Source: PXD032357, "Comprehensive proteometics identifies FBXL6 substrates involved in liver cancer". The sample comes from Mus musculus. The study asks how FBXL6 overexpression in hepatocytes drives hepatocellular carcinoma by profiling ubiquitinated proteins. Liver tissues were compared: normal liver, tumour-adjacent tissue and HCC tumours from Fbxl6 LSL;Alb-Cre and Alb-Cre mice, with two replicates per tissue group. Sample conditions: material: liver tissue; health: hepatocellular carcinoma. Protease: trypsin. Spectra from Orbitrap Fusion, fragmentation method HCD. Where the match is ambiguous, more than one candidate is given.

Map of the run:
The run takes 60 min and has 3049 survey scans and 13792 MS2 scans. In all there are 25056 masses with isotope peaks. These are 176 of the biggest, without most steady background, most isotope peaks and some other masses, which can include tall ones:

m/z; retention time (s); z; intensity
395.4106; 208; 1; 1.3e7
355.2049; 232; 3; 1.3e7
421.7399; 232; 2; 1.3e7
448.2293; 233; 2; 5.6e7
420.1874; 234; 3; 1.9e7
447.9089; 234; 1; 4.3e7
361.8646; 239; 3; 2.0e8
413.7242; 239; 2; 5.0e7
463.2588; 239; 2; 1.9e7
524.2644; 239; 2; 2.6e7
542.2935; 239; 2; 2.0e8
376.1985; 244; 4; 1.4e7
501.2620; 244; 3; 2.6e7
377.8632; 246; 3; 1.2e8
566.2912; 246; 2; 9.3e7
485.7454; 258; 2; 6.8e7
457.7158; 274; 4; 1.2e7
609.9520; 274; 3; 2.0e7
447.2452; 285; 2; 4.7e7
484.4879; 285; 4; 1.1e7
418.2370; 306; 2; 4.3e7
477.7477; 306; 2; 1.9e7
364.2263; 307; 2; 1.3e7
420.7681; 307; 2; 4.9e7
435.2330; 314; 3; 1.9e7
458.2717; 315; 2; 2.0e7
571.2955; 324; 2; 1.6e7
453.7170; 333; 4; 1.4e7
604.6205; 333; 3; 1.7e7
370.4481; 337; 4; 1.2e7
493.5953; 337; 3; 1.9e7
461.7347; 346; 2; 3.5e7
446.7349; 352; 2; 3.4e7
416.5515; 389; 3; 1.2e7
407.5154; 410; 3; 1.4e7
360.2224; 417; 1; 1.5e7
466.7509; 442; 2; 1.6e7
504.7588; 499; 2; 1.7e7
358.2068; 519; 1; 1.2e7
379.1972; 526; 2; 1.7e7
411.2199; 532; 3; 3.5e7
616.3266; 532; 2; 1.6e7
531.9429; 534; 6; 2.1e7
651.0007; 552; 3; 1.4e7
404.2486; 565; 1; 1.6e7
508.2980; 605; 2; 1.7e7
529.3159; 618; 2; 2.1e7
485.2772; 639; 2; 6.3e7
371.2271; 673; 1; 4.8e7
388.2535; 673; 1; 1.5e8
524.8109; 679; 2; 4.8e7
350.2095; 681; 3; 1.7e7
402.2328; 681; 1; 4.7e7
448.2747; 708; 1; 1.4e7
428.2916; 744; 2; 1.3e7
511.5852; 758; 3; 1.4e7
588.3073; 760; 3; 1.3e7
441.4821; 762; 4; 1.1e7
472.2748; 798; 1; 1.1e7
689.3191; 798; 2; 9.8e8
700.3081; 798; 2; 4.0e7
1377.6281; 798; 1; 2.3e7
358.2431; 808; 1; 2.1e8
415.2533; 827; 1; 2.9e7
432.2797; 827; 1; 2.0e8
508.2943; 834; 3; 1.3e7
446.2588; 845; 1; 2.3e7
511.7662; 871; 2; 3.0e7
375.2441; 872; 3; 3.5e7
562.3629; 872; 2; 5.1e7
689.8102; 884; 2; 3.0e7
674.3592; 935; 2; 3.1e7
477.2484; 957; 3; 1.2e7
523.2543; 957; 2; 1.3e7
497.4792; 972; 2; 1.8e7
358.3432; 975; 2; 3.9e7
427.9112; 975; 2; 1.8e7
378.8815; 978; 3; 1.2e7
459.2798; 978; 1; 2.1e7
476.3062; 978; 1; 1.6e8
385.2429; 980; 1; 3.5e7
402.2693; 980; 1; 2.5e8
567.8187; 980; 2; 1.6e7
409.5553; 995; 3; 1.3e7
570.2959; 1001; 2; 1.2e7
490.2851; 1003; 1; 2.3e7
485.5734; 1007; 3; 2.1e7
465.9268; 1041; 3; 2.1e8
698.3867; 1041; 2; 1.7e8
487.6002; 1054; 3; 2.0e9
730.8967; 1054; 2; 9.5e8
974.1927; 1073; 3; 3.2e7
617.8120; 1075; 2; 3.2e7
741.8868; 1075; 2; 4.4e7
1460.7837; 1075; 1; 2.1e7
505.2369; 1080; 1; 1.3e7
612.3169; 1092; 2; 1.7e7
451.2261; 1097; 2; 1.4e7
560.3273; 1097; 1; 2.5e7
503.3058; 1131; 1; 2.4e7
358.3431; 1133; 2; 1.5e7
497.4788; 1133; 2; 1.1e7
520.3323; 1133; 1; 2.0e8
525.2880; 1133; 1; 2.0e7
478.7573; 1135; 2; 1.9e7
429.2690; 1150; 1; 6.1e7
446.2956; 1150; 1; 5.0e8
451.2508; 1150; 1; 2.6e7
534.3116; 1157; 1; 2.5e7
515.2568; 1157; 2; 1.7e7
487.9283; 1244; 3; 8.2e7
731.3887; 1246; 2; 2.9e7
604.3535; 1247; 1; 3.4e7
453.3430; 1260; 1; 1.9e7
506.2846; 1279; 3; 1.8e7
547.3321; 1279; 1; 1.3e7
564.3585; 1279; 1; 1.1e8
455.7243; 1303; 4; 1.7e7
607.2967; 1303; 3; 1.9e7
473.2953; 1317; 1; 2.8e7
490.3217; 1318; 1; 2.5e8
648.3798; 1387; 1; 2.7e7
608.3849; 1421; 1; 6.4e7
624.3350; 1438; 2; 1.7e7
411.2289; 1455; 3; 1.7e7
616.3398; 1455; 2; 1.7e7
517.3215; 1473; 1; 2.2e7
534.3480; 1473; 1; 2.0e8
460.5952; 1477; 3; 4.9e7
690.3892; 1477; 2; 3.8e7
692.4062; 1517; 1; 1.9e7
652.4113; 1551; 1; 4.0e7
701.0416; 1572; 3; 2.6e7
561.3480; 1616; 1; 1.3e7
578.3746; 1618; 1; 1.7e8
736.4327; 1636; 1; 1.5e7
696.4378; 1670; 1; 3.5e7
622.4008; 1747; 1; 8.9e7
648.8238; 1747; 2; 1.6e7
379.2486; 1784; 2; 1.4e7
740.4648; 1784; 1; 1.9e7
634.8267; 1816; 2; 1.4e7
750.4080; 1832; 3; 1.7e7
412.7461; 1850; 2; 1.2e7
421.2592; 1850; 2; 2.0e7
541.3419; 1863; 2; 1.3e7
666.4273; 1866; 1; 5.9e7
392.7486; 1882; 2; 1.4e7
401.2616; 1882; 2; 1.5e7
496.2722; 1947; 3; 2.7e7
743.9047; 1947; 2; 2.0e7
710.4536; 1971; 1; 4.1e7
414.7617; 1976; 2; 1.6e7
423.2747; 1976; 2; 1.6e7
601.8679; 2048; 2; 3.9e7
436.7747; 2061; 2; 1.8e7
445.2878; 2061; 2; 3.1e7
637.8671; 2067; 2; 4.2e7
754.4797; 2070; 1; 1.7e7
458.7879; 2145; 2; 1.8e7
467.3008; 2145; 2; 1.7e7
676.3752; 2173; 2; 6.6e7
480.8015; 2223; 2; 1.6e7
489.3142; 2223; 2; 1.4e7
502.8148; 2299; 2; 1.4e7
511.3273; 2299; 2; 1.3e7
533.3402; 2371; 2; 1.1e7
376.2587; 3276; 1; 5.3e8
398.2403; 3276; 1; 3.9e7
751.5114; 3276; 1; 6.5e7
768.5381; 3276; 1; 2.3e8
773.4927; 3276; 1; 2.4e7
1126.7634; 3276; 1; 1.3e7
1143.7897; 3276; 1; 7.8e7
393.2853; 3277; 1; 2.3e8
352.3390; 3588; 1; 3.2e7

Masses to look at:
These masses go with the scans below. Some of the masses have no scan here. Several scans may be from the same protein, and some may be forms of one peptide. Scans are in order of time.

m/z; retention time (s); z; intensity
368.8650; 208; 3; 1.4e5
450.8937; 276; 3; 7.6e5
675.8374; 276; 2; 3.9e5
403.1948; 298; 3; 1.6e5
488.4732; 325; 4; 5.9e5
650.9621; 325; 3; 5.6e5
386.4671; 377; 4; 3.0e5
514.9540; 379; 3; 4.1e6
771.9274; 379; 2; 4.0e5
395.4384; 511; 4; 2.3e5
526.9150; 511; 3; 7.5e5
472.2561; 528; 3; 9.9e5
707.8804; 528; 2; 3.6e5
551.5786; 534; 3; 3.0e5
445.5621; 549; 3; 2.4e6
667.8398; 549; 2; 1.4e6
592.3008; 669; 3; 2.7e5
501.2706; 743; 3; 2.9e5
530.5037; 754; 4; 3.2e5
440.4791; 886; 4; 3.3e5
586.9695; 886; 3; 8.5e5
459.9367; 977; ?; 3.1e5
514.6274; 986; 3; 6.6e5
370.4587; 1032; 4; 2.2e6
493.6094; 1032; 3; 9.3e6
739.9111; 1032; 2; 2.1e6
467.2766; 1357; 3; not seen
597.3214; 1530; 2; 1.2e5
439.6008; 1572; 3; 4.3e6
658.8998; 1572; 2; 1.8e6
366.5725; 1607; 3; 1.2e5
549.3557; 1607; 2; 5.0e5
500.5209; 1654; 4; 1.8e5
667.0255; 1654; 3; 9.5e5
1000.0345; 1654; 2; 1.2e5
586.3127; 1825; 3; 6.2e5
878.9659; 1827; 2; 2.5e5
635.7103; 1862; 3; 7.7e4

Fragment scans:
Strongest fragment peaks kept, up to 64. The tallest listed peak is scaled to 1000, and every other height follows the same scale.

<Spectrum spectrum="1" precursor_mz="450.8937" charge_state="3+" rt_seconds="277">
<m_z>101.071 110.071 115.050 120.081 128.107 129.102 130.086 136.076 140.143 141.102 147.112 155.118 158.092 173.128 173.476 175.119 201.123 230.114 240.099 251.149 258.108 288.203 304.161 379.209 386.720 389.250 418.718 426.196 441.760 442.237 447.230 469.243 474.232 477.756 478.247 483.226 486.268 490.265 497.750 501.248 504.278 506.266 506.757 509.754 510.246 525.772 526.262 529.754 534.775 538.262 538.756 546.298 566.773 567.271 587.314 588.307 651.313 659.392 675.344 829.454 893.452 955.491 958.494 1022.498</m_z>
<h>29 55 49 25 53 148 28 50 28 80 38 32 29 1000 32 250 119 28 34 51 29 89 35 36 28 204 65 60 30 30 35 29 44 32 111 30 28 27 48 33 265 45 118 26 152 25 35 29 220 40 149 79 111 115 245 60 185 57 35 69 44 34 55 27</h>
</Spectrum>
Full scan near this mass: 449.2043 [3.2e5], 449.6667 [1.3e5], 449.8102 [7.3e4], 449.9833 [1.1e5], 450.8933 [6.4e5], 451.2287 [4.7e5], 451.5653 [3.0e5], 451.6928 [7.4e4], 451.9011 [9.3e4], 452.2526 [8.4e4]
Call: TVQEK[GG]M[Oxidation]DTIR (confidence 99%)
Fragment matches: y1 = 175.119; y2 = 288.203; y3 = 389.250; y4 = 504.278; y5 = 651.313; y6 = 893.452; y6^2 = 447.230; y7 = 1022.498; b2 = 201.123; y1-NH3 = 158.092; y4-H2O = 486.268; y5-CH4SO = 587.314; y6-CH4SO = 829.454; y7-CH4SO = 958.494; y8-H2O^2 = 566.773; y8-NH3^2 = 567.271; a2 = 173.128; int(QE-CO) = 230.114; int(QE-H2O) = 240.099; int(QE) = 258.108; imm(Q) = 101.071

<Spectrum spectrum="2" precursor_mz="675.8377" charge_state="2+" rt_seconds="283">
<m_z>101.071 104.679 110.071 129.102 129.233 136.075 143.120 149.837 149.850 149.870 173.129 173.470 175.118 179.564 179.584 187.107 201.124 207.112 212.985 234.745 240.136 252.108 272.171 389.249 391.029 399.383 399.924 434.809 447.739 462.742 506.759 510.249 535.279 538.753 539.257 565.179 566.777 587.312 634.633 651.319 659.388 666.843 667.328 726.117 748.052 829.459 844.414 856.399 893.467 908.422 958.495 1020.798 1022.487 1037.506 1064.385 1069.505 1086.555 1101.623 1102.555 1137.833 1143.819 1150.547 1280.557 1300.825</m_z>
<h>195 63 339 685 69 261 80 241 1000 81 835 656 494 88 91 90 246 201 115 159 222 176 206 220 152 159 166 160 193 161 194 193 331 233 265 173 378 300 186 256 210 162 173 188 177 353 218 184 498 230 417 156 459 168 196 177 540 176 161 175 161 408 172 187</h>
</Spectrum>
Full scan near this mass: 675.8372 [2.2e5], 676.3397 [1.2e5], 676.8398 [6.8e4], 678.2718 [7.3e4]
The same neutral mass as scan 1, at another charge and at about the same time. Recurring here: scan 1's b2, y1, y3, y5 and y7.
Call: TVQEK[GG]M[Oxidation]DTIR (confidence 99%)
Fragment matches: y1 = 175.118; y3 = 389.249; y5 = 651.319; y7 = 1022.487; y8 = 1150.547; b2 = 201.124; y5-CH4SO = 587.312; y7-CH4SO = 958.495; y8-CH4SO = 1086.555; y8-H2O^2 = 566.777; a2 = 173.129; p-H2O^2 = 666.843; p-NH3^2 = 667.328; imm(Q) = 101.071

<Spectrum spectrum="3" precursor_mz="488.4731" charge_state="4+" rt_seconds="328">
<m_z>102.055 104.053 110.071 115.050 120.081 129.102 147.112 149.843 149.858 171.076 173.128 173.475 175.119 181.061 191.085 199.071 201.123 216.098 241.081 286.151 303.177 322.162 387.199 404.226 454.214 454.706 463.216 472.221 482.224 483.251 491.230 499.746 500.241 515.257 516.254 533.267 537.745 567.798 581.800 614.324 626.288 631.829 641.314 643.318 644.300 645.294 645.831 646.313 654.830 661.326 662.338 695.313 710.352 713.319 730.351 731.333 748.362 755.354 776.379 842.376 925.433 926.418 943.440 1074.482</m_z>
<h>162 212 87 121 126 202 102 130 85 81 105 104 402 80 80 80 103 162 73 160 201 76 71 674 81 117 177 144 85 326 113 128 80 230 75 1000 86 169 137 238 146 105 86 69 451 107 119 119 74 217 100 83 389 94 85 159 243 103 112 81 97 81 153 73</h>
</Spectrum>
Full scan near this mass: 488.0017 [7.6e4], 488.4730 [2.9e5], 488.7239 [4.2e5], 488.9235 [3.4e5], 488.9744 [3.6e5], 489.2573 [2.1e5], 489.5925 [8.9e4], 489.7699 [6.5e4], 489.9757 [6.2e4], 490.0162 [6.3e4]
Call: NK[GG]HFNTSMESQETQR (confidence 99%)
Fragment matches: y1 = 175.119; y2 = 303.177; y3 = 404.226; y4 = 533.267; y5 = 661.326; y6 = 748.362; b4 = 641.314; b5 = 755.354; b7 = 943.440; b7^2 = 472.221; b8 = 1074.482; b8^2 = 537.745; y2-NH3 = 286.151; y3-NH3 = 387.199; y4-H2O = 515.257; y5-H2O = 643.318; y5-NH3 = 644.300; y5-H2O^2 = 322.162; y6-H2O = 730.351; y6-NH3 = 731.333; b7-H2O = 925.433; b7-NH3 = 926.418; b7-H2O^2 = 463.216; int(NT) = 216.098; imm(E) = 102.055; imm(M) = 104.053; imm(H) = 110.071; imm(F) = 120.081

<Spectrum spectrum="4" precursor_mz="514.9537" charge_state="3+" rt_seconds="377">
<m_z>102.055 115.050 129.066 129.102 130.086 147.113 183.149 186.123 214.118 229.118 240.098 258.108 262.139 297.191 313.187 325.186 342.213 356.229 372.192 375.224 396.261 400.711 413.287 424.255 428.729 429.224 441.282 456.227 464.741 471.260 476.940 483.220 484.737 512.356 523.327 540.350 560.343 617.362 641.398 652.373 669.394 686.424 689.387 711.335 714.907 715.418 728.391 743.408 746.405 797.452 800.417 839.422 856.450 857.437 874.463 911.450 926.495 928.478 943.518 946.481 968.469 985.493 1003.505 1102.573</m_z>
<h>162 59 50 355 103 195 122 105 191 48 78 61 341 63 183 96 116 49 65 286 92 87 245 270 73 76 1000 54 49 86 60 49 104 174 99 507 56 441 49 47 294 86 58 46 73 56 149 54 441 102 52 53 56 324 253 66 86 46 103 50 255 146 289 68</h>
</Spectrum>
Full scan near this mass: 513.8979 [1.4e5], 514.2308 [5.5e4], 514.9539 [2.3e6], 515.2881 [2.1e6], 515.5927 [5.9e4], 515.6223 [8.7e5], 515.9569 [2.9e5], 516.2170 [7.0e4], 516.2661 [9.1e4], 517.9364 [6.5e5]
Call: KVNVVEQEK[GG]IDK (confidence 99%)
Fragment matches: y1 = 147.113; y2 = 262.139; y3 = 375.224; y4 = 617.362; y5 = 746.405; y6 = 874.463; y7 = 1003.505; y8 = 1102.573; b3 = 342.213; b4 = 441.282; b5 = 540.350; b6 = 669.394; b7 = 797.452; b8 = 926.495; y1-H2O = 129.102; y1-NH3 = 130.086; y5-H2O = 728.391; y6-H2O = 856.450; y6-NH3 = 857.437; y6-H2O^2 = 428.729; y6-NH3^2 = 429.224; y7-H2O = 985.493; b3-NH3 = 325.186; b4-NH3 = 424.255; b5-NH3 = 523.327; a4 = 413.287; a5 = 512.356; a6 = 641.398; int(VN-CO) = 186.123; int(VN) = 214.118; int(VE) = 229.118; int(EQ-H2O) = 240.098; int(EQ) = 258.108; int(VNV) = 313.187; int(K[GG]I) = 356.229; imm(E) = 102.055

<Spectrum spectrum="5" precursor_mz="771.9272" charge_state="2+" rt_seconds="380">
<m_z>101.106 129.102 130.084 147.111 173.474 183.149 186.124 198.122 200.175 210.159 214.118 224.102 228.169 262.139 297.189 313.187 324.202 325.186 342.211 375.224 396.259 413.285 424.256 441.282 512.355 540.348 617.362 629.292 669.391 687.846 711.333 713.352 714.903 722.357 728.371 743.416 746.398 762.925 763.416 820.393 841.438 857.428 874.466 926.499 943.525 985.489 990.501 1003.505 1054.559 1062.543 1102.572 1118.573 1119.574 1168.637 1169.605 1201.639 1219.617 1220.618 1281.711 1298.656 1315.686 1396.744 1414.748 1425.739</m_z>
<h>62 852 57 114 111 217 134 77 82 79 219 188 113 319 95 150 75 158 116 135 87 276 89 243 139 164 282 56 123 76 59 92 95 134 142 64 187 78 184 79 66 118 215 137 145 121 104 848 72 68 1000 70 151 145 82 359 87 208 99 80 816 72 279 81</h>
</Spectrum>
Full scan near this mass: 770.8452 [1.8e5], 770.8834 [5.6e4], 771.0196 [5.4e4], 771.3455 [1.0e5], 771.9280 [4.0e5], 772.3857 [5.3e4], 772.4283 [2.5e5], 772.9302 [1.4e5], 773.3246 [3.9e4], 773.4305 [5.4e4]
Same neutral mass as scan 4, at another charge and at about the same time. The peaks in common include scan 4's y1, y2, y3, y4, y5, y6, y7 and y8.
Call: KVNVVEQEK[GG]IDK (confidence 99%)
Fragment matches: y1 = 147.111; y2 = 262.139; y3 = 375.224; y4 = 617.362; y5 = 746.398; y6 = 874.466; y7 = 1003.505; y8 = 1102.572; y9 = 1201.639; y10 = 1315.686; y11 = 1414.748; b2 = 228.169; b3 = 342.211; b4 = 441.282; b5 = 540.348; b6 = 669.391; b8 = 926.499; b9 = 1168.637; b10 = 1281.711; b11 = 1396.744; y1-H2O = 129.102; y1-NH3 = 130.084; y6-NH3 = 857.428; y7-H2O = 985.489; y10-NH3 = 1298.656; b2-H2O = 210.159; b3-H2O = 324.202; b3-NH3 = 325.186; b4-NH3 = 424.256; a1 = 101.106; a2 = 200.175; a4 = 413.285; a5 = 512.355; p-H2O^2 = 762.925; p-NH3^2 = 763.416; int(VN-CO) = 186.124; int(VN) = 214.118; int(VNV) = 313.187; int(EQEK[GG]) = 629.292

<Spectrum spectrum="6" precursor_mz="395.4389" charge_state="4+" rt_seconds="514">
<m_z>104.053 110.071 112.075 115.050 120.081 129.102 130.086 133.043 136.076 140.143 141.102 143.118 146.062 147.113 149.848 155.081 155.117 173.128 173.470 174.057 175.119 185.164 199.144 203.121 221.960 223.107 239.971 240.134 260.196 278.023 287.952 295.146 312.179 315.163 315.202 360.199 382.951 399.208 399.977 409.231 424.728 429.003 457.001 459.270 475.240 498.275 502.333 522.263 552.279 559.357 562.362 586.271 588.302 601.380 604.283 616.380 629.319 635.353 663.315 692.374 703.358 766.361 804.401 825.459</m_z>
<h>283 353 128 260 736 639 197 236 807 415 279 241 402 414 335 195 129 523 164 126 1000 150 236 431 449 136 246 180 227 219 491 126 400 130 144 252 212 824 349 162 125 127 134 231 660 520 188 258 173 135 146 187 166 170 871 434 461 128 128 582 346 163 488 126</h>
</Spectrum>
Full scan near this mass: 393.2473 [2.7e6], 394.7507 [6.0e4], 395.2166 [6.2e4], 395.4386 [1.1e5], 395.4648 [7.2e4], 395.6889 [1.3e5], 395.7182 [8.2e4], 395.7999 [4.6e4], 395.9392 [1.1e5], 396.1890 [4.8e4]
Call: DGLC[Carbamidomethyl]SK[GG]TVEYHR (confidence 99%)
Fragment matches: y1 = 175.119; y2 = 312.179; y3 = 475.240; y4 = 604.283; y5 = 703.358; y6 = 804.401; y2-NH3 = 295.146; y4-H2O = 586.271; imm(H) = 110.071; imm(C(cam)) = 133.043; imm(Y) = 136.076

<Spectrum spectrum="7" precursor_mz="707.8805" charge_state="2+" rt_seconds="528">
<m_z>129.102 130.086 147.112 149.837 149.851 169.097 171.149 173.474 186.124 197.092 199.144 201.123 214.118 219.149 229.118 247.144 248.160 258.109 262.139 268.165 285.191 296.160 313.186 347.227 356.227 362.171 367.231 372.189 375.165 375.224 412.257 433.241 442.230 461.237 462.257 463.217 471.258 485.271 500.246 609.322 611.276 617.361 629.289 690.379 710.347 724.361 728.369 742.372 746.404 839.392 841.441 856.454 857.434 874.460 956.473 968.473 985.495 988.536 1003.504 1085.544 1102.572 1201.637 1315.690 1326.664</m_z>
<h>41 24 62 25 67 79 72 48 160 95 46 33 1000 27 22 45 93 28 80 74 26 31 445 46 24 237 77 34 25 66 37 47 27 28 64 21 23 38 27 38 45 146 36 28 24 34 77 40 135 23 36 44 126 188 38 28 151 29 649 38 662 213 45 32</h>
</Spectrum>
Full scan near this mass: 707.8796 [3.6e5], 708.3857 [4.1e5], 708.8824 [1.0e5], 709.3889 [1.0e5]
Relative to scan 4, the neutral mass is about 128.09 Da lighter. Shared peaks include that scan's y1, y2, y3, y4, y5, y6, y7 and y8. Moved by the same mass: that scan's b3 to 214.118 (b2 here), b4 to 313.186 (b3 here), b5 to 412.257 (b4 here).
Call: VNVVEQEK[GG]IDK (confidence 99%)
Fragment matches: y1 = 147.112; y2 = 262.139; y3 = 375.224; y4 = 617.361; y5 = 746.404; y6 = 874.460; y7 = 1003.504; y8 = 1102.572; y9 = 1201.637; y10 = 1315.690; b2 = 214.118; b3 = 313.186; b4 = 412.257; y1-H2O = 129.102; y1-NH3 = 130.086; y6-H2O = 856.454; y6-NH3 = 857.434; y7-H2O = 985.495; y8-NH3 = 1085.544; b2-NH3 = 197.092; b3-NH3 = 296.160; a2 = 186.124; a3 = 285.191; int(VV-CO) = 171.149; int(VV) = 199.144; int(VE-CO) = 201.123; int(VE) = 229.118; int(EQ) = 258.109; int(K[GG]I) = 356.227; int(EK[GG]) = 372.189; int(NVVE) = 442.230; int(K[GG]ID) = 471.258; int(EK[GG]I) = 485.271; int(QEK[GG]) = 500.246; int(EQEK[GG]) = 629.289

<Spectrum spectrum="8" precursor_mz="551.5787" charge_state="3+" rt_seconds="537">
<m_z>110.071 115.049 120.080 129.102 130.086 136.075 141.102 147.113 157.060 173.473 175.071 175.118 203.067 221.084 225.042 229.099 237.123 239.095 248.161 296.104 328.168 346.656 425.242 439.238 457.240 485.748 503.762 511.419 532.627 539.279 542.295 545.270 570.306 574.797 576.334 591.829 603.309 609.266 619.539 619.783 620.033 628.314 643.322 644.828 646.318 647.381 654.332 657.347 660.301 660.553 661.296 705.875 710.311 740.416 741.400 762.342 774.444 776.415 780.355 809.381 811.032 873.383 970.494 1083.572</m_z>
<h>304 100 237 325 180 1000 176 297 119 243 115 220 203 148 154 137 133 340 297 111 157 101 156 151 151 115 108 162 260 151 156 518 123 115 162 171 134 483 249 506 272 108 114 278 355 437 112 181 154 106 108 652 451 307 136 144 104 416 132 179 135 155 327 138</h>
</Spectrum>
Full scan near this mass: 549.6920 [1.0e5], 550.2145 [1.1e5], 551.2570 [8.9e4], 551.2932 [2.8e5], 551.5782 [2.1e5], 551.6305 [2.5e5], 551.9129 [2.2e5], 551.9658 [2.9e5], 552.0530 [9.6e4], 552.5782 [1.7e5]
Call: SDSK[GG]FTYTGTEM[Oxidation]R (confidence 90%)
Fragment matches: y1 = 175.118; y5 = 609.266; y6 = 710.311; y7 = 873.383; b2 = 203.067; b6 = 780.355; y5-CH4SO = 545.270; y6-CH4SO = 646.318; y6-H2O^2 = 346.656; y7-CH4SO = 809.381; b5-H2O = 661.296; b6-H2O = 762.342; a2 = 175.071; imm(F) = 120.080; imm(Y) = 136.075

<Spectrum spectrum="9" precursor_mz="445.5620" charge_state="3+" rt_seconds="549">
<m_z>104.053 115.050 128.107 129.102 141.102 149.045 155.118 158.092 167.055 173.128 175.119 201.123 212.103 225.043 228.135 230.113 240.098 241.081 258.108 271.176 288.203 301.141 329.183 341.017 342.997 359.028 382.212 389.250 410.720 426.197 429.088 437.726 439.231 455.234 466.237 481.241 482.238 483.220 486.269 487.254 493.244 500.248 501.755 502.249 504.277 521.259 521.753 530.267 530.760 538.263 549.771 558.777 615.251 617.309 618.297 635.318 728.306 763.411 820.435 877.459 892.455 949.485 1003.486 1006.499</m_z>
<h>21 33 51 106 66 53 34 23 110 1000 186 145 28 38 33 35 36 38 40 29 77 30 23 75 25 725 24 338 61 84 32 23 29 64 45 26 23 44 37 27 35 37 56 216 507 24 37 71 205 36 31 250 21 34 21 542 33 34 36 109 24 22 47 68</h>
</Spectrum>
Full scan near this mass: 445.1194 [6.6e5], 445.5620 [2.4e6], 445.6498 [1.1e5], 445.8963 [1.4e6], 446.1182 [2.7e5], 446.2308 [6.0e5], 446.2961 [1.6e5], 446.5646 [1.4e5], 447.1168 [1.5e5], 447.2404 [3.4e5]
Compared with scan 1, this peptide measures about 16.00 Da lighter. Shared peaks include that scan's b2, y1, y2, y3 and y4. Moved by the same mass, divided by the ion's charge: that scan's y5 to 635.318, y6 to 877.459, y6^2 to 439.231, y7 to 1006.499.
Call: TVQEK[GG]MDTIR (confidence 99%)
Fragment matches: y1 = 175.119; y2 = 288.203; y3 = 389.250; y4 = 504.277; y5 = 635.318; y6 = 877.459; y6^2 = 439.231; y7 = 1006.499; b2 = 201.123; b3 = 329.183; y1-NH3 = 158.092; y2-NH3 = 271.176; y4-H2O = 486.269; y4-NH3 = 487.254; y5-NH3 = 618.297; y8-H2O^2 = 558.777; a2 = 173.128; int(VQ) = 228.135; int(QE-CO) = 230.113; int(QE-H2O) = 240.098; int(QE) = 258.108; int(QEK[GG]-H2O) = 482.238; int(QEK[GG]) = 500.248; imm(M) = 104.053

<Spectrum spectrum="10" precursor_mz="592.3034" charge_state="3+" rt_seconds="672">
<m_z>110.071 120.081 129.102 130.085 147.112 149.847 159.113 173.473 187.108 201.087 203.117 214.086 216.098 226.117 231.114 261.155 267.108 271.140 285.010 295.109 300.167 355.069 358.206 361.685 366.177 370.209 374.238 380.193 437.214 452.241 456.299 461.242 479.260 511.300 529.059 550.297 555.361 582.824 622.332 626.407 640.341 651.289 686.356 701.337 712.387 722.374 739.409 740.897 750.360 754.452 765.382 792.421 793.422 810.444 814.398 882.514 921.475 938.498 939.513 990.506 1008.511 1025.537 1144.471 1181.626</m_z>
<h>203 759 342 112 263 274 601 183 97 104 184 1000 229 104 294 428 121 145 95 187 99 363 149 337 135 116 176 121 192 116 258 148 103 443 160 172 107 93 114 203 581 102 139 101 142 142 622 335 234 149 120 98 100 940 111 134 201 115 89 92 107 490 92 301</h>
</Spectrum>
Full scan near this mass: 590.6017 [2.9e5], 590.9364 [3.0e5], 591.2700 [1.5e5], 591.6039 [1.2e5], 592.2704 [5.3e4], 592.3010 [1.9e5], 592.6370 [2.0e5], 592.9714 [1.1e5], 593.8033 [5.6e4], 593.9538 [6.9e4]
Call: FM[Oxidation]GK[GG]GVSQAVEHINK (confidence 99%)
Fragment matches: y1 = 147.112; y2 = 261.155; y3 = 374.238; y4 = 511.300; y5 = 640.341; y6 = 739.409; y6^2 = 370.209; y7 = 810.444; y8 = 938.498; y9 = 1025.537; y11 = 1181.626; y12^2 = 712.387; y13^2 = 740.897; b2 = 295.109; b5 = 651.289; b6 = 750.360; b12^2 = 701.337; y1-H2O = 129.102; y1-NH3 = 130.085; y5-H2O = 622.332; y6-NH3 = 722.374; y7-NH3 = 793.422; y8-NH3 = 921.475; y8-NH3^2 = 461.242; y9-NH3 = 1008.511; b2-CH4SO = 231.114; int(VS-CO) = 159.113; int(VS) = 187.108; int(SQ) = 216.098; int(EH) = 267.108; int(GK[GG]) = 300.167; int(VEH) = 366.177; int(EHI) = 380.193; int(AVEH) = 437.214; int(VEHI) = 479.260; imm(H) = 110.071; imm(F) = 120.081

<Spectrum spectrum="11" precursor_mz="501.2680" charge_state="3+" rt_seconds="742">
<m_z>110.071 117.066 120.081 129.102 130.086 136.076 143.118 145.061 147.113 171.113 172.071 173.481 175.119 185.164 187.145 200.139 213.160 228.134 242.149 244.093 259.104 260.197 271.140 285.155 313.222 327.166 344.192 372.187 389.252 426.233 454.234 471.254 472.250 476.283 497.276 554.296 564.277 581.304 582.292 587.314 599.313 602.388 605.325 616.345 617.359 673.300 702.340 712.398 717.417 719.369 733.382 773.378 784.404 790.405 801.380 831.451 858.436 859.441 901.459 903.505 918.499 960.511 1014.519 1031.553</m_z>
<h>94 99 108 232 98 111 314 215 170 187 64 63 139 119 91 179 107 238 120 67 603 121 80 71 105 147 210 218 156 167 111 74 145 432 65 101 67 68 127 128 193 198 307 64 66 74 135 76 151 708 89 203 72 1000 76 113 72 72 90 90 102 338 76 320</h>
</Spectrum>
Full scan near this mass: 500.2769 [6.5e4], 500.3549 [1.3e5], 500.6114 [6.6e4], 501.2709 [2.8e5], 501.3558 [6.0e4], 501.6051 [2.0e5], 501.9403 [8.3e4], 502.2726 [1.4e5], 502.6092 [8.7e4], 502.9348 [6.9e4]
Call: SGNIVAGIANESK[GG]K (confidence 99%)
Fragment matches: y1 = 147.113; y2 = 389.252; y3 = 476.283; y4 = 605.325; y5 = 719.369; y6 = 790.405; y8 = 960.511; y9 = 1031.553; b2 = 145.061; b3 = 259.104; b4 = 372.187; b5 = 471.254; b7 = 599.313; b8 = 712.398; y1-H2O = 129.102; y1-NH3 = 130.086; y4-H2O = 587.314; y5-NH3 = 702.340; y6-NH3 = 773.378; y8-NH3^2 = 472.250; y9-NH3 = 1014.519; b5-NH3 = 454.234; b7-H2O = 581.304; b7-NH3 = 582.292; a2 = 117.066; a4 = 344.192; int(VA-CO) = 143.118; int(VA) = 171.113; int(GN) = 172.071; int(IV-CO) = 185.164; int(NI-CO) = 200.139; int(IV) = 213.160; int(NI) = 228.134; int(AGI) = 242.149; int(NE) = 244.093; int(GNI) = 285.155

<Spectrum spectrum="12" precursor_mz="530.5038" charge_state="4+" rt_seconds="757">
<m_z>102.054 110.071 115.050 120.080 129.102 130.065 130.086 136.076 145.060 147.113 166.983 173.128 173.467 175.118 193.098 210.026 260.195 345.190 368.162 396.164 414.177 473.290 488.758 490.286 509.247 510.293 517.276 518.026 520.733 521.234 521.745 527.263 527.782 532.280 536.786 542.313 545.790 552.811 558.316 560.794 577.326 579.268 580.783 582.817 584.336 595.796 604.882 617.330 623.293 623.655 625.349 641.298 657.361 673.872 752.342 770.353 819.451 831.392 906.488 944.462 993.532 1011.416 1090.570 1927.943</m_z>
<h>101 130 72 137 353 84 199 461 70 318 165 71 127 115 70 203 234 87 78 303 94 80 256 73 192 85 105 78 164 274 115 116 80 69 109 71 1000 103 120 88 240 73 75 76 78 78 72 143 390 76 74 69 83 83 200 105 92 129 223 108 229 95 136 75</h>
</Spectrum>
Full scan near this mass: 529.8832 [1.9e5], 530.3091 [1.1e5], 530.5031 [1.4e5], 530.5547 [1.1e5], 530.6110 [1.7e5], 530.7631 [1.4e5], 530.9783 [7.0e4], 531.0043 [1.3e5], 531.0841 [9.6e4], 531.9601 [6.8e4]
Call: EFHLNESGDPSSK[GG]STEIK (confidence 99%)
Fragment matches: y1 = 147.113; y2 = 260.195; y4 = 490.286; y5 = 577.326; y6 = 819.451; y7 = 906.488; y8 = 993.532; y9 = 1090.570; y9^2 = 545.790; b3 = 414.177; b4 = 527.263; b5 = 641.298; b6 = 770.353; y1-H2O = 129.102; y1-NH3 = 130.086; y8-NH3^2 = 488.758; y9-H2O^2 = 536.786; b3-H2O = 396.164; b4-H2O = 509.247; b5-H2O = 623.293; b6-H2O = 752.342; b9-H2O = 1011.416; a1 = 102.054; int(SG) = 145.060; imm(H) = 110.071; imm(F) = 120.080

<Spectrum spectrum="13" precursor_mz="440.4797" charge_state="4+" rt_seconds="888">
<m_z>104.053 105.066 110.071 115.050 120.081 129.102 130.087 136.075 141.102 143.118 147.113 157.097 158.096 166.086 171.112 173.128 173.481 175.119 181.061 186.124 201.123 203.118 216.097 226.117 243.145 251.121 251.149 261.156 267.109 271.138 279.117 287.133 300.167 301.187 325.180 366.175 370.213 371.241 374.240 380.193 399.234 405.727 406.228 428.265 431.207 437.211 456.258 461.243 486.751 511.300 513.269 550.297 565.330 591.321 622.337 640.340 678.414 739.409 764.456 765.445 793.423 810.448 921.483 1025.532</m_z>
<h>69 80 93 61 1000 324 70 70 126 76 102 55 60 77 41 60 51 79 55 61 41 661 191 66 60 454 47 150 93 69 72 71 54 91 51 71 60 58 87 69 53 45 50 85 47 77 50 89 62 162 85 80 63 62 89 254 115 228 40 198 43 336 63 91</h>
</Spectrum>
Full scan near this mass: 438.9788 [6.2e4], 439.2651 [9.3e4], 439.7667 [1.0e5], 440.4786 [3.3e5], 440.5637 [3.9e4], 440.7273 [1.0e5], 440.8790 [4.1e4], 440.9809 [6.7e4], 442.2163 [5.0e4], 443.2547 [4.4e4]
Compared with scan 10, this peptide measures about 16.00 Da lighter. The peaks in common include that scan's y2, y3, y4, y5, y6, y6^2, y7 and y9. Moved by the same mass: scan 10's b2 to 279.117.
Call: FMGK[GG]GVSQAVEHINK (confidence 99%)
Fragment matches: y1 = 147.113; y2 = 261.156; y3 = 374.240; y4 = 511.300; y5 = 640.340; y6 = 739.409; y6^2 = 370.213; y7 = 810.448; y7^2 = 405.727; y9 = 1025.532; y9^2 = 513.269; y11^2 = 591.321; b2 = 279.117; y1-H2O = 129.102; y1-NH3 = 130.087; y2-H2O = 243.145; y5-H2O = 622.337; y7-NH3 = 793.423; y8-NH3 = 921.483; y8-NH3^2 = 461.243; a2 = 251.121; int(AV-CO) = 143.118; int(GV) = 157.097; int(AV) = 171.112; int(SQ) = 216.097; int(HI) = 251.149; int(EH) = 267.109; int(SQA) = 287.133; int(GK[GG]) = 300.167; int(VEH) = 366.175; int(EHI) = 380.193; int(K[GG]GV) = 399.234; int(MGK[GG]) = 431.207; int(AVEH) = 437.211; int(GK[GG]GV) = 456.258; imm(M) = 104.053; imm(H) = 110.071; imm(F) = 120.081

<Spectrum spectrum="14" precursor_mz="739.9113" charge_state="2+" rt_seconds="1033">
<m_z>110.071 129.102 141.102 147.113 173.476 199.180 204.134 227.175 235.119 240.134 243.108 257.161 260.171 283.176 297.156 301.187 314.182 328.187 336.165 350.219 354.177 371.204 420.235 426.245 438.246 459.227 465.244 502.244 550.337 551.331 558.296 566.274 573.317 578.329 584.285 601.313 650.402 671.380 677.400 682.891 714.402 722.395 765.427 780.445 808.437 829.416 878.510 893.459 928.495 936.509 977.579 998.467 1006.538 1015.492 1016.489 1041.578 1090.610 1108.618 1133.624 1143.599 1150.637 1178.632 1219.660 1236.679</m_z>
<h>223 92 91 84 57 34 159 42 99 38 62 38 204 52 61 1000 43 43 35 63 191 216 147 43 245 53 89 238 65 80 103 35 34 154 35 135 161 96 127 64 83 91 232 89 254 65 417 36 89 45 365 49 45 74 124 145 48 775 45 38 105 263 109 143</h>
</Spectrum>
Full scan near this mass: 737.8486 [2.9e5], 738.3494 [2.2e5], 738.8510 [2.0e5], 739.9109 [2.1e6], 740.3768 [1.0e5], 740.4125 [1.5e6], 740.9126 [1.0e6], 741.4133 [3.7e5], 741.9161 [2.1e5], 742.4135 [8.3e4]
Call: K[GG]QMVIDVLHPGK (confidence 99%)
Fragment matches: y1 = 147.113; y2 = 204.134; y3 = 301.187; y4 = 438.246; y5 = 551.331; y6 = 650.402; y7 = 765.427; y8 = 878.510; y9 = 977.579; y10 = 1108.618; y11 = 1236.679; b2 = 371.204; b3 = 502.244; b4 = 601.313; b5 = 714.402; b6 = 829.416; b7 = 928.495; b8 = 1041.578; b9 = 1178.632; y1-H2O = 129.102; y3-H2O = 283.176; y4-H2O = 420.235; y10-H2O = 1090.610; y11-NH3 = 1219.660; b2-NH3 = 354.177; b4-NH3 = 584.285; a4 = 573.317; a9 = 1150.637; int(HP) = 235.119; int(VID) = 328.187; int(VLH) = 350.219; int(MVID) = 459.227; int(DVLH) = 465.244; imm(H) = 110.071

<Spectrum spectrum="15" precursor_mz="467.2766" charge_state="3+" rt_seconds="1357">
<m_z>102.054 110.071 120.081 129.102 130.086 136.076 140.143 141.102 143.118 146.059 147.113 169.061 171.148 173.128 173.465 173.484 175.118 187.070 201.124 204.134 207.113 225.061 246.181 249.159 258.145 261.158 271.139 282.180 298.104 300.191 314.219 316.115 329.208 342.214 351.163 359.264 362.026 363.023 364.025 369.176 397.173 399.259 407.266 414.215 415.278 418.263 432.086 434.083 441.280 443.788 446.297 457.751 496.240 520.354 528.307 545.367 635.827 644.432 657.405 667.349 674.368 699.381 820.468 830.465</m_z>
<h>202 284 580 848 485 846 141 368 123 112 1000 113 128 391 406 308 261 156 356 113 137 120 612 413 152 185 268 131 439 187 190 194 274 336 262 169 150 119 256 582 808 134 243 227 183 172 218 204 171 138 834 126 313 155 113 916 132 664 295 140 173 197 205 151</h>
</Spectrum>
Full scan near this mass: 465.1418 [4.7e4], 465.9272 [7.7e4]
Call: EGEVVK[GG]VVSIVK (confidence 99%)
Fragment matches: y1 = 147.113; y2 = 246.181; y3 = 359.264; y4 = 446.297; y5 = 545.367; y6 = 644.432; y7^2 = 443.788; b2 = 187.070; b3 = 316.115; y1-H2O = 129.102; y1-NH3 = 130.086; b2-H2O = 169.061; b3-H2O = 298.104; b4-H2O = 397.173; b5-H2O = 496.240; a1 = 102.054; int(VSI-H2O) = 282.180; int(VSI) = 300.191; int(VVSI) = 399.259; int(VVK[GG]) = 441.280

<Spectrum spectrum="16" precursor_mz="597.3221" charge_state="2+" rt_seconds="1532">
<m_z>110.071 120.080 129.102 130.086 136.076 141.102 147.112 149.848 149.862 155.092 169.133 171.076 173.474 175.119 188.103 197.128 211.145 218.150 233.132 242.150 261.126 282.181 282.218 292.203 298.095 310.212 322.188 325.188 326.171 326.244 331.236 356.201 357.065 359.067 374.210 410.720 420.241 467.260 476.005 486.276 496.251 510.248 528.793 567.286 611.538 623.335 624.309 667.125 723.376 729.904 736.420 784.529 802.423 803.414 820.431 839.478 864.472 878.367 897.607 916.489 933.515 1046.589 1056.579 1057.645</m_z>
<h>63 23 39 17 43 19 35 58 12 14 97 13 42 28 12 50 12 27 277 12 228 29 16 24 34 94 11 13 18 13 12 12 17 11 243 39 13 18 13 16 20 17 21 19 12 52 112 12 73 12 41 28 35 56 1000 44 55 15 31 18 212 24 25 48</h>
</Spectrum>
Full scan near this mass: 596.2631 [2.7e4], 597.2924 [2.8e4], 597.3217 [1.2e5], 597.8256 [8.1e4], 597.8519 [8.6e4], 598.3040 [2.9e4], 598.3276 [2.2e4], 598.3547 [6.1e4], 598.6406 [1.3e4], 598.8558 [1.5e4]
Call: M[Oxidation]ILPVGASSFR (confidence 99%)
Fragment matches: y1 = 175.119; y2 = 322.188; y4 = 496.251; y5 = 567.286; y6 = 624.309; y7 = 723.376; y8 = 820.431; y8^2 = 410.720; y9 = 933.515; y9^2 = 467.260; y10 = 1046.589; b2 = 261.126; b3 = 374.210; y8-H2O = 802.423; y9-NH3 = 916.489; b2-CH4SO = 197.128; b3-CH4SO = 310.212; b3-H2O = 356.201; a2 = 233.132; int(LP) = 211.145; int(PVGA) = 325.188; imm(F) = 120.080

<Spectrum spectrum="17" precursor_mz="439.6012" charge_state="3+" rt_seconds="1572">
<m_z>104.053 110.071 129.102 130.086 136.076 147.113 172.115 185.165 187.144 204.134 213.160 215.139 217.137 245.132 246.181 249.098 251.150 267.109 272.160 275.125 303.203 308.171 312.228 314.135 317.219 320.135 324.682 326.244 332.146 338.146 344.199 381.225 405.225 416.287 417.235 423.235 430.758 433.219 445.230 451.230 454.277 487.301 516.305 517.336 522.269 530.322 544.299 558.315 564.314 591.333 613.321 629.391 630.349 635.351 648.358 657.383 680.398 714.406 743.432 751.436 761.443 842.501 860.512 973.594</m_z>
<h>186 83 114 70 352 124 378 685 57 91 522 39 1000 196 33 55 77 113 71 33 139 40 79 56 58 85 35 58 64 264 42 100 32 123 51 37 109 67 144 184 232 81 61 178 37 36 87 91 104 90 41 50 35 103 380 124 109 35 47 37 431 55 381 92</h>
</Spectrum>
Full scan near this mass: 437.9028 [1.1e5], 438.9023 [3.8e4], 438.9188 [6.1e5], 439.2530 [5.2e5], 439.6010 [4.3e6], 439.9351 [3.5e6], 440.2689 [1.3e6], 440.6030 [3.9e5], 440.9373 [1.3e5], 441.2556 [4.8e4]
Call: MIVIVLGHHLGK (confidence 99%)
Fragment matches: y1 = 147.113; y2 = 204.134; y3 = 317.219; y4 = 454.277; y5 = 591.333; y6 = 648.358; y6^2 = 324.682; y7 = 761.443; y7^2 = 381.225; y8 = 860.512; y8^2 = 430.758; y9 = 973.594; y9^2 = 487.301; b2 = 245.132; b3 = 344.199; y1-H2O = 129.102; y1-NH3 = 130.086; a2 = 217.137; int(IV-CO) = 185.165; int(IV) = 213.160; int(HL) = 251.150; int(HH) = 275.125; int(LGH) = 308.171; int(VIV) = 312.228; int(IVI) = 326.244; int(GHH) = 332.146; int(LGHH) = 445.230; imm(M) = 104.053; imm(H) = 110.071

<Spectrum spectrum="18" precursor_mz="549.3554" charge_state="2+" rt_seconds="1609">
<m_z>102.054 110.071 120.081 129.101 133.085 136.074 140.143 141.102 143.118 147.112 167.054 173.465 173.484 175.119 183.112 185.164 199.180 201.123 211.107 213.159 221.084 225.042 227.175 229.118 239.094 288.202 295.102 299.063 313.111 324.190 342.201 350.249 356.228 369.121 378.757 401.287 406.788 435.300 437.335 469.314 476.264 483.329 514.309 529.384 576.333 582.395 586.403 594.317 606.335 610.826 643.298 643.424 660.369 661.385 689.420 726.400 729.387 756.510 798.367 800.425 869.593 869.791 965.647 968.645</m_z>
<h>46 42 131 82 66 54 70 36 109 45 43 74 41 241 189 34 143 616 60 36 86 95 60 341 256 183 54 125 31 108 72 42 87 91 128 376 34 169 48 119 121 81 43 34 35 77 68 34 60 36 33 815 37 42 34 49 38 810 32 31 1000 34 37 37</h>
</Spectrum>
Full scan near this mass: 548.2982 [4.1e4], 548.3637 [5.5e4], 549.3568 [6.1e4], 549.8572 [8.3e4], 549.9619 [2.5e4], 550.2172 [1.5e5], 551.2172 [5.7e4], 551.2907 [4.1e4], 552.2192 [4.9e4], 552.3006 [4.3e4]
Call: EVLLK[GG]ILR (confidence 99%)
Fragment matches: y1 = 175.119; y2 = 288.202; y3 = 401.287; y4 = 643.424; y5 = 756.510; y5^2 = 378.757; y6 = 869.593; y6^2 = 435.300; b2 = 229.118; b3 = 342.201; b2-H2O = 211.107; b3-H2O = 324.190; a1 = 102.054; a2 = 201.123; int(VL-CO) = 185.164; int(LL-CO) = 199.180; int(VL) = 213.159; int(LL) = 227.175; int(LK[GG]) = 356.228; int(LLK[GG]) = 469.314; int(LLK[GG]I) = 582.395

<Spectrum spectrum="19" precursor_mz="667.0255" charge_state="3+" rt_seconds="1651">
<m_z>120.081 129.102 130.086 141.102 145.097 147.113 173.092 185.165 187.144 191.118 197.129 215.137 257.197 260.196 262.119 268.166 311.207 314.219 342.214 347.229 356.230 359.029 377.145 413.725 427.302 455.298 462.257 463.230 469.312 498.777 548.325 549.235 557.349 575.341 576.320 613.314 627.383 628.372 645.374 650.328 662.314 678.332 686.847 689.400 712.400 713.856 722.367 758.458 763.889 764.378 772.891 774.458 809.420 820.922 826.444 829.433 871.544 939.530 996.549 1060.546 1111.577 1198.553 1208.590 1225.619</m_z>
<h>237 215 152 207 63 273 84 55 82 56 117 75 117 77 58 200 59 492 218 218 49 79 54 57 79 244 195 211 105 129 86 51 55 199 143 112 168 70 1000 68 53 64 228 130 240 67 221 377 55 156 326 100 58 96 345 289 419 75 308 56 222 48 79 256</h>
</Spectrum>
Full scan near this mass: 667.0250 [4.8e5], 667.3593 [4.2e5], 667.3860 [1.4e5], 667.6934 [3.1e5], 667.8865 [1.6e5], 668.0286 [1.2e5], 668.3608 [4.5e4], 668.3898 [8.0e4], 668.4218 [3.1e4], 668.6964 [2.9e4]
Call: K[GG]VITAFNDGLNHLDSLK (confidence 99%)
Fragment matches: y1 = 147.113; y2 = 260.196; y3 = 347.229; y4 = 462.257; y5 = 575.341; y6 = 712.400; y7 = 826.444; y7^2 = 413.725; y8 = 939.530; y9 = 996.549; y9^2 = 498.777; y10 = 1111.577; y11 = 1225.619; y11^2 = 613.314; y12^2 = 686.847; y13^2 = 722.367; y14^2 = 772.891; y15^2 = 829.433; b2 = 342.214; b3 = 455.298; b5 = 627.383; b6 = 774.458; b9 = 1060.546; y1-H2O = 129.102; y1-NH3 = 130.086; y7-NH3 = 809.420; y11-NH3 = 1208.590; y12-NH3^2 = 678.332; y13-NH3^2 = 713.856; y14-H2O^2 = 763.889; y14-NH3^2 = 764.378; y15-NH3^2 = 820.922; a2 = 314.219; a3 = 427.302; int(TA-CO) = 145.097; int(TA) = 173.092; int(IT-CO) = 187.144; int(IT-H2O) = 197.129; int(IT) = 215.137; int(FN) = 262.119; int(FND) = 377.145; imm(F) = 120.081

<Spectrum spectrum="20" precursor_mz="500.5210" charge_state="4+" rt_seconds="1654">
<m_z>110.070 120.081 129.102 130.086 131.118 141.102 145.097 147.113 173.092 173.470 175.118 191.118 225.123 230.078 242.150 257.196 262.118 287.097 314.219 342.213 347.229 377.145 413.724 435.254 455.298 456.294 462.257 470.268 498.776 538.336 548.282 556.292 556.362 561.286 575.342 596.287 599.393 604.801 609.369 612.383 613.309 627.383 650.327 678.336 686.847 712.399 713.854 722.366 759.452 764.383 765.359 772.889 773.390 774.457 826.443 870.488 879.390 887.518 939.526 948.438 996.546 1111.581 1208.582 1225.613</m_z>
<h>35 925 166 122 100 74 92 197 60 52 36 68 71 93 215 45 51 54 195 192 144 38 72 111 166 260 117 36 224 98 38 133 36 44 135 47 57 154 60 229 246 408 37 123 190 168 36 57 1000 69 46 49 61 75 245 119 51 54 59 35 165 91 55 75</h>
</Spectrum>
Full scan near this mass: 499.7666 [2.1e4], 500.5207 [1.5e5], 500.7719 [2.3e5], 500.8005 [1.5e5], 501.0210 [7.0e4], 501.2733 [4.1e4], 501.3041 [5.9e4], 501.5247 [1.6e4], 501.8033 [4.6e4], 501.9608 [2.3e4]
The same neutral mass as scan 19, in a different charge state and at about the same time. Shared peaks include scan 19's y9, y9^2, y10, y11, y11^2, y12^2, y13^2 and y14^2.
Call: K[GG]VITAFNDGLNHLDSLK (confidence 99%)
Fragment matches: y1 = 147.113; y3 = 347.229; y4 = 462.257; y5 = 575.342; y6 = 712.399; y7 = 826.443; y7^2 = 413.724; y8 = 939.526; y8^2 = 470.268; y9 = 996.546; y9^2 = 498.776; y10 = 1111.581; y10^2 = 556.292; y11 = 1225.613; y11^2 = 613.309; y12^2 = 686.847; y13^2 = 722.366; y14^2 = 772.889; b2 = 342.213; b3 = 455.298; b5 = 627.383; b6 = 774.457; y1-H2O = 129.102; y1-NH3 = 130.086; y11-NH3 = 1208.582; y11-NH3^2 = 604.801; y12-NH3^2 = 678.336; y13-NH3^2 = 713.854; y14-NH3^2 = 764.383; b4-H2O = 538.336; b5-H2O = 609.369; b7-H2O = 870.488; a2 = 314.219; int(TA-CO) = 145.097; int(TA) = 173.092; int(ND) = 230.078; int(FN) = 262.118; int(NDG) = 287.097; int(FND) = 377.145; imm(H) = 110.070; imm(F) = 120.081; y14^2 M+1 = 773.390

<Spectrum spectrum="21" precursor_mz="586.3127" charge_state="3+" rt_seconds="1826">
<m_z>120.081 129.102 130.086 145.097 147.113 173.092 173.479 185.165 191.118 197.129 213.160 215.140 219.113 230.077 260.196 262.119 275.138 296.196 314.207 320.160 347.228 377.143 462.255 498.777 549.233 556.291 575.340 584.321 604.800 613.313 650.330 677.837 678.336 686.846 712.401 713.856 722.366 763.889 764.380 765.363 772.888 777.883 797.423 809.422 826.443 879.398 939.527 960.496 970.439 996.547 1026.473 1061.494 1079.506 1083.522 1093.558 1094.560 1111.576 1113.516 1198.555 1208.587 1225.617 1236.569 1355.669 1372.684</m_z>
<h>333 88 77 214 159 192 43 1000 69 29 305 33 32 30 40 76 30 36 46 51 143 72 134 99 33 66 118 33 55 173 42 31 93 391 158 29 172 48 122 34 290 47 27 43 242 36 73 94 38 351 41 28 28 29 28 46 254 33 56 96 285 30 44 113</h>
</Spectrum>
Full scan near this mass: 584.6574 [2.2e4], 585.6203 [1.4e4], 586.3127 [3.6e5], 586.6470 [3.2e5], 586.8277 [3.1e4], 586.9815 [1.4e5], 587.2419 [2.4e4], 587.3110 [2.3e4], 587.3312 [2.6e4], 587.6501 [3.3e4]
Compared with scan 19, this peptide measures about 242.14 Da lighter. Shared peaks include scan 19's y9, y9^2, y10, y11, y11^2, y12^2, y13^2 and y14^2. Moved by the same mass: that scan's b3 to 213.160 (b2 here).
Call: VITAFNDGLNHLDSLK (confidence 99%)
Fragment matches: y1 = 147.113; y2 = 260.196; y3 = 347.228; y4 = 462.255; y5 = 575.340; y6 = 712.401; y7 = 826.443; y8 = 939.527; y9 = 996.547; y9^2 = 498.777; y10 = 1111.576; y10^2 = 556.291; y11 = 1225.617; y11^2 = 613.313; y12 = 1372.684; y12^2 = 686.846; y13^2 = 722.366; y14^2 = 772.888; b2 = 213.160; b3 = 314.207; y1-H2O = 129.102; y1-NH3 = 130.086; y7-NH3 = 809.422; y10-H2O = 1093.558; y11-NH3 = 1208.587; y11-NH3^2 = 604.800; y12-NH3 = 1355.669; y12-H2O^2 = 677.837; y12-NH3^2 = 678.336; y13-NH3^2 = 713.856; y14-H2O^2 = 763.889; y14-NH3^2 = 764.380; b3-H2O = 296.196; a2 = 185.165; int(TA-CO) = 145.097; int(TA) = 173.092; int(AF-CO) = 191.118; int(IT-H2O) = 197.129; int(IT) = 215.140; int(AF) = 219.113; int(ND) = 230.077; int(FN) = 262.119; int(TAF) = 320.160; int(FND) = 377.143; imm(F) = 120.081

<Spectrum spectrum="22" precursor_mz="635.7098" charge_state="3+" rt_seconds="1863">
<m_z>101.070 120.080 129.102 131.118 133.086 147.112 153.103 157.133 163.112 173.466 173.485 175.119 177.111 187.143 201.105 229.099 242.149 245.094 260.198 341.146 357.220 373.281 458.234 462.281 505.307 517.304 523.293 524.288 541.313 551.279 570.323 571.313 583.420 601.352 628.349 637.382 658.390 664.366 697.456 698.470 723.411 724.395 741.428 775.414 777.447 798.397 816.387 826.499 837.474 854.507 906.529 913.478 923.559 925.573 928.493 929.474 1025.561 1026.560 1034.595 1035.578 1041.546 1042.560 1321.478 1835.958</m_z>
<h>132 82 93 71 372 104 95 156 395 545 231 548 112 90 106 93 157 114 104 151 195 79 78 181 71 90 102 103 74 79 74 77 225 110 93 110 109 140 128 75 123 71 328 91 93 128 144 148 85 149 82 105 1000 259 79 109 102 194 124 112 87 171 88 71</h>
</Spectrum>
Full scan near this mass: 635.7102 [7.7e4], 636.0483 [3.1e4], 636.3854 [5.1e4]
Call: LSK[GG]QGLLQPENPLLLK (confidence 99%)
Fragment matches: y1 = 147.112; y2 = 260.198; y3 = 373.281; y3^2 = 187.143; y5 = 583.420; y6 = 697.456; y7 = 826.499; y8 = 923.559; y8^2 = 462.281; b4 = 571.313; b5 = 628.349; b6 = 741.428; b7 = 854.507; y1-H2O = 129.102; y8-NH3 = 906.529; y9-NH3 = 1034.595; y9-H2O^2 = 517.304; b6-H2O = 723.411; b6-NH3 = 724.395; b7-NH3 = 837.474; int(PEN) = 341.146; int(SK[GG]Q) = 458.234; int(K[GG]QGL) = 541.313; int(PENPL) = 551.279; int(PENPLL) = 664.366; imm(Q) = 101.070

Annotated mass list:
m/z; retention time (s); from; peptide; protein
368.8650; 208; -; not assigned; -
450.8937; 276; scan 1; TVQEK[GG]M[Oxidation]DTIR; Brcc3
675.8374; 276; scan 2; TVQEK[GG]M[Oxidation]DTIR; Brcc3
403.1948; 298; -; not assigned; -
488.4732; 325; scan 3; NK[GG]HFNTSMESQETQR; Irgm2
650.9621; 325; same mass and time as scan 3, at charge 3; NK[GG]HFNTSMESQETQR; Irgm2
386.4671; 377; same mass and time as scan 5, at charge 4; KVNVVEQEK[GG]IDK; Eno1
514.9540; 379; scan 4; KVNVVEQEK[GG]IDK; Eno1
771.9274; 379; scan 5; KVNVVEQEK[GG]IDK; Eno1
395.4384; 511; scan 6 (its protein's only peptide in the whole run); DGLC[Carbamidomethyl]SK[GG]TVEYHR; Kct2 (or a close relative) (rests on one peptide)
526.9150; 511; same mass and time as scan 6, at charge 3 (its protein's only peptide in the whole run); DGLC[Carbamidomethyl]SK[GG]TVEYHR; Kct2 (or a close relative) (rests on one peptide)
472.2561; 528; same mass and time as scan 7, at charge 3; VNVVEQEK[GG]IDK; Eno1
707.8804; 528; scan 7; VNVVEQEK[GG]IDK; Eno1
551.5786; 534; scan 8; SDSK[GG]FTYTGTEM[Oxidation]R; Brcc3
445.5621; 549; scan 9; TVQEK[GG]MDTIR; Brcc3
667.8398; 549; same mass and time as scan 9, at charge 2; TVQEK[GG]MDTIR; Brcc3
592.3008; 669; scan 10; FM[Oxidation]GK[GG]GVSQAVEHINK; Eno1
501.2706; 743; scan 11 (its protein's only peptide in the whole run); SGNIVAGIANESK[GG]K; Gmps (rests on one peptide)
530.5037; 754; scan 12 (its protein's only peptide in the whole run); EFHLNESGDPSSK[GG]STEIK; Set (rests on one peptide)
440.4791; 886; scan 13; FMGK[GG]GVSQAVEHINK; Eno1
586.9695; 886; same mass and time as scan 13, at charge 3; FMGK[GG]GVSQAVEHINK; Eno1
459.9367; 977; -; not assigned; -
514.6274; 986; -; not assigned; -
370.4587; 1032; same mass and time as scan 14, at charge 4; K[GG]QMVIDVLHPGK; Rps24
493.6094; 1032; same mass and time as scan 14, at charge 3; K[GG]QMVIDVLHPGK; Rps24
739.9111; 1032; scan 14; K[GG]QMVIDVLHPGK; Rps24
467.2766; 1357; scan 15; EGEVVK[GG]VVSIVK; Irgm2
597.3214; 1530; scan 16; M[Oxidation]ILPVGASSFR; Eno1
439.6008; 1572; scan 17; MIVIVLGHHLGK; Hbb-bs
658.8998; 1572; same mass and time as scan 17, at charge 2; MIVIVLGHHLGK; Hbb-bs
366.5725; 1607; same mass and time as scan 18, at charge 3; EVLLK[GG]ILR; Irgm2
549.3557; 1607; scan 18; EVLLK[GG]ILR; Irgm2
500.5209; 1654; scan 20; K[GG]VITAFNDGLNHLDSLK; Hbb-bs
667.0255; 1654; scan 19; K[GG]VITAFNDGLNHLDSLK; Hbb-bs
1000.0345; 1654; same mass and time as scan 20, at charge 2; K[GG]VITAFNDGLNHLDSLK; Hbb-bs
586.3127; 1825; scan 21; VITAFNDGLNHLDSLK; Hbb-bs
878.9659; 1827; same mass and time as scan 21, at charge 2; VITAFNDGLNHLDSLK; Hbb-bs
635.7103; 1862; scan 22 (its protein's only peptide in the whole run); LSK[GG]QGLLQPENPLLLK; Cyp3a13 (rests on one peptide)

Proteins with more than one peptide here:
- Scans 1, 2, 8 and 9: 2 peptides of Lys-63-specific deubiquitinase BRCC36 (Brcc3, P46737). These scans cover residues 48-70 of its 291 residues.
- Scans 3, 15 and 18: 3 peptides of Immunity-related GTPase family M protein 2 (Irgm2, A0A140LIF8). These scans cover residues 43-54, 315-329 and 382-389 of its 395 residues.
- Scans 4, 5, 7, 10, 13 and 16: 4 peptides of Alpha-enolase (Eno1, P17182). These scans cover residues 57-71, 81-92 and 169-179 of its 434 residues.
- Scans 17, 19, 20 and 21: 3 peptides of Beta-globin (Hbb-bs, A8DUK4). These scans cover residues 67-83 and 110-121 of its 147 residues.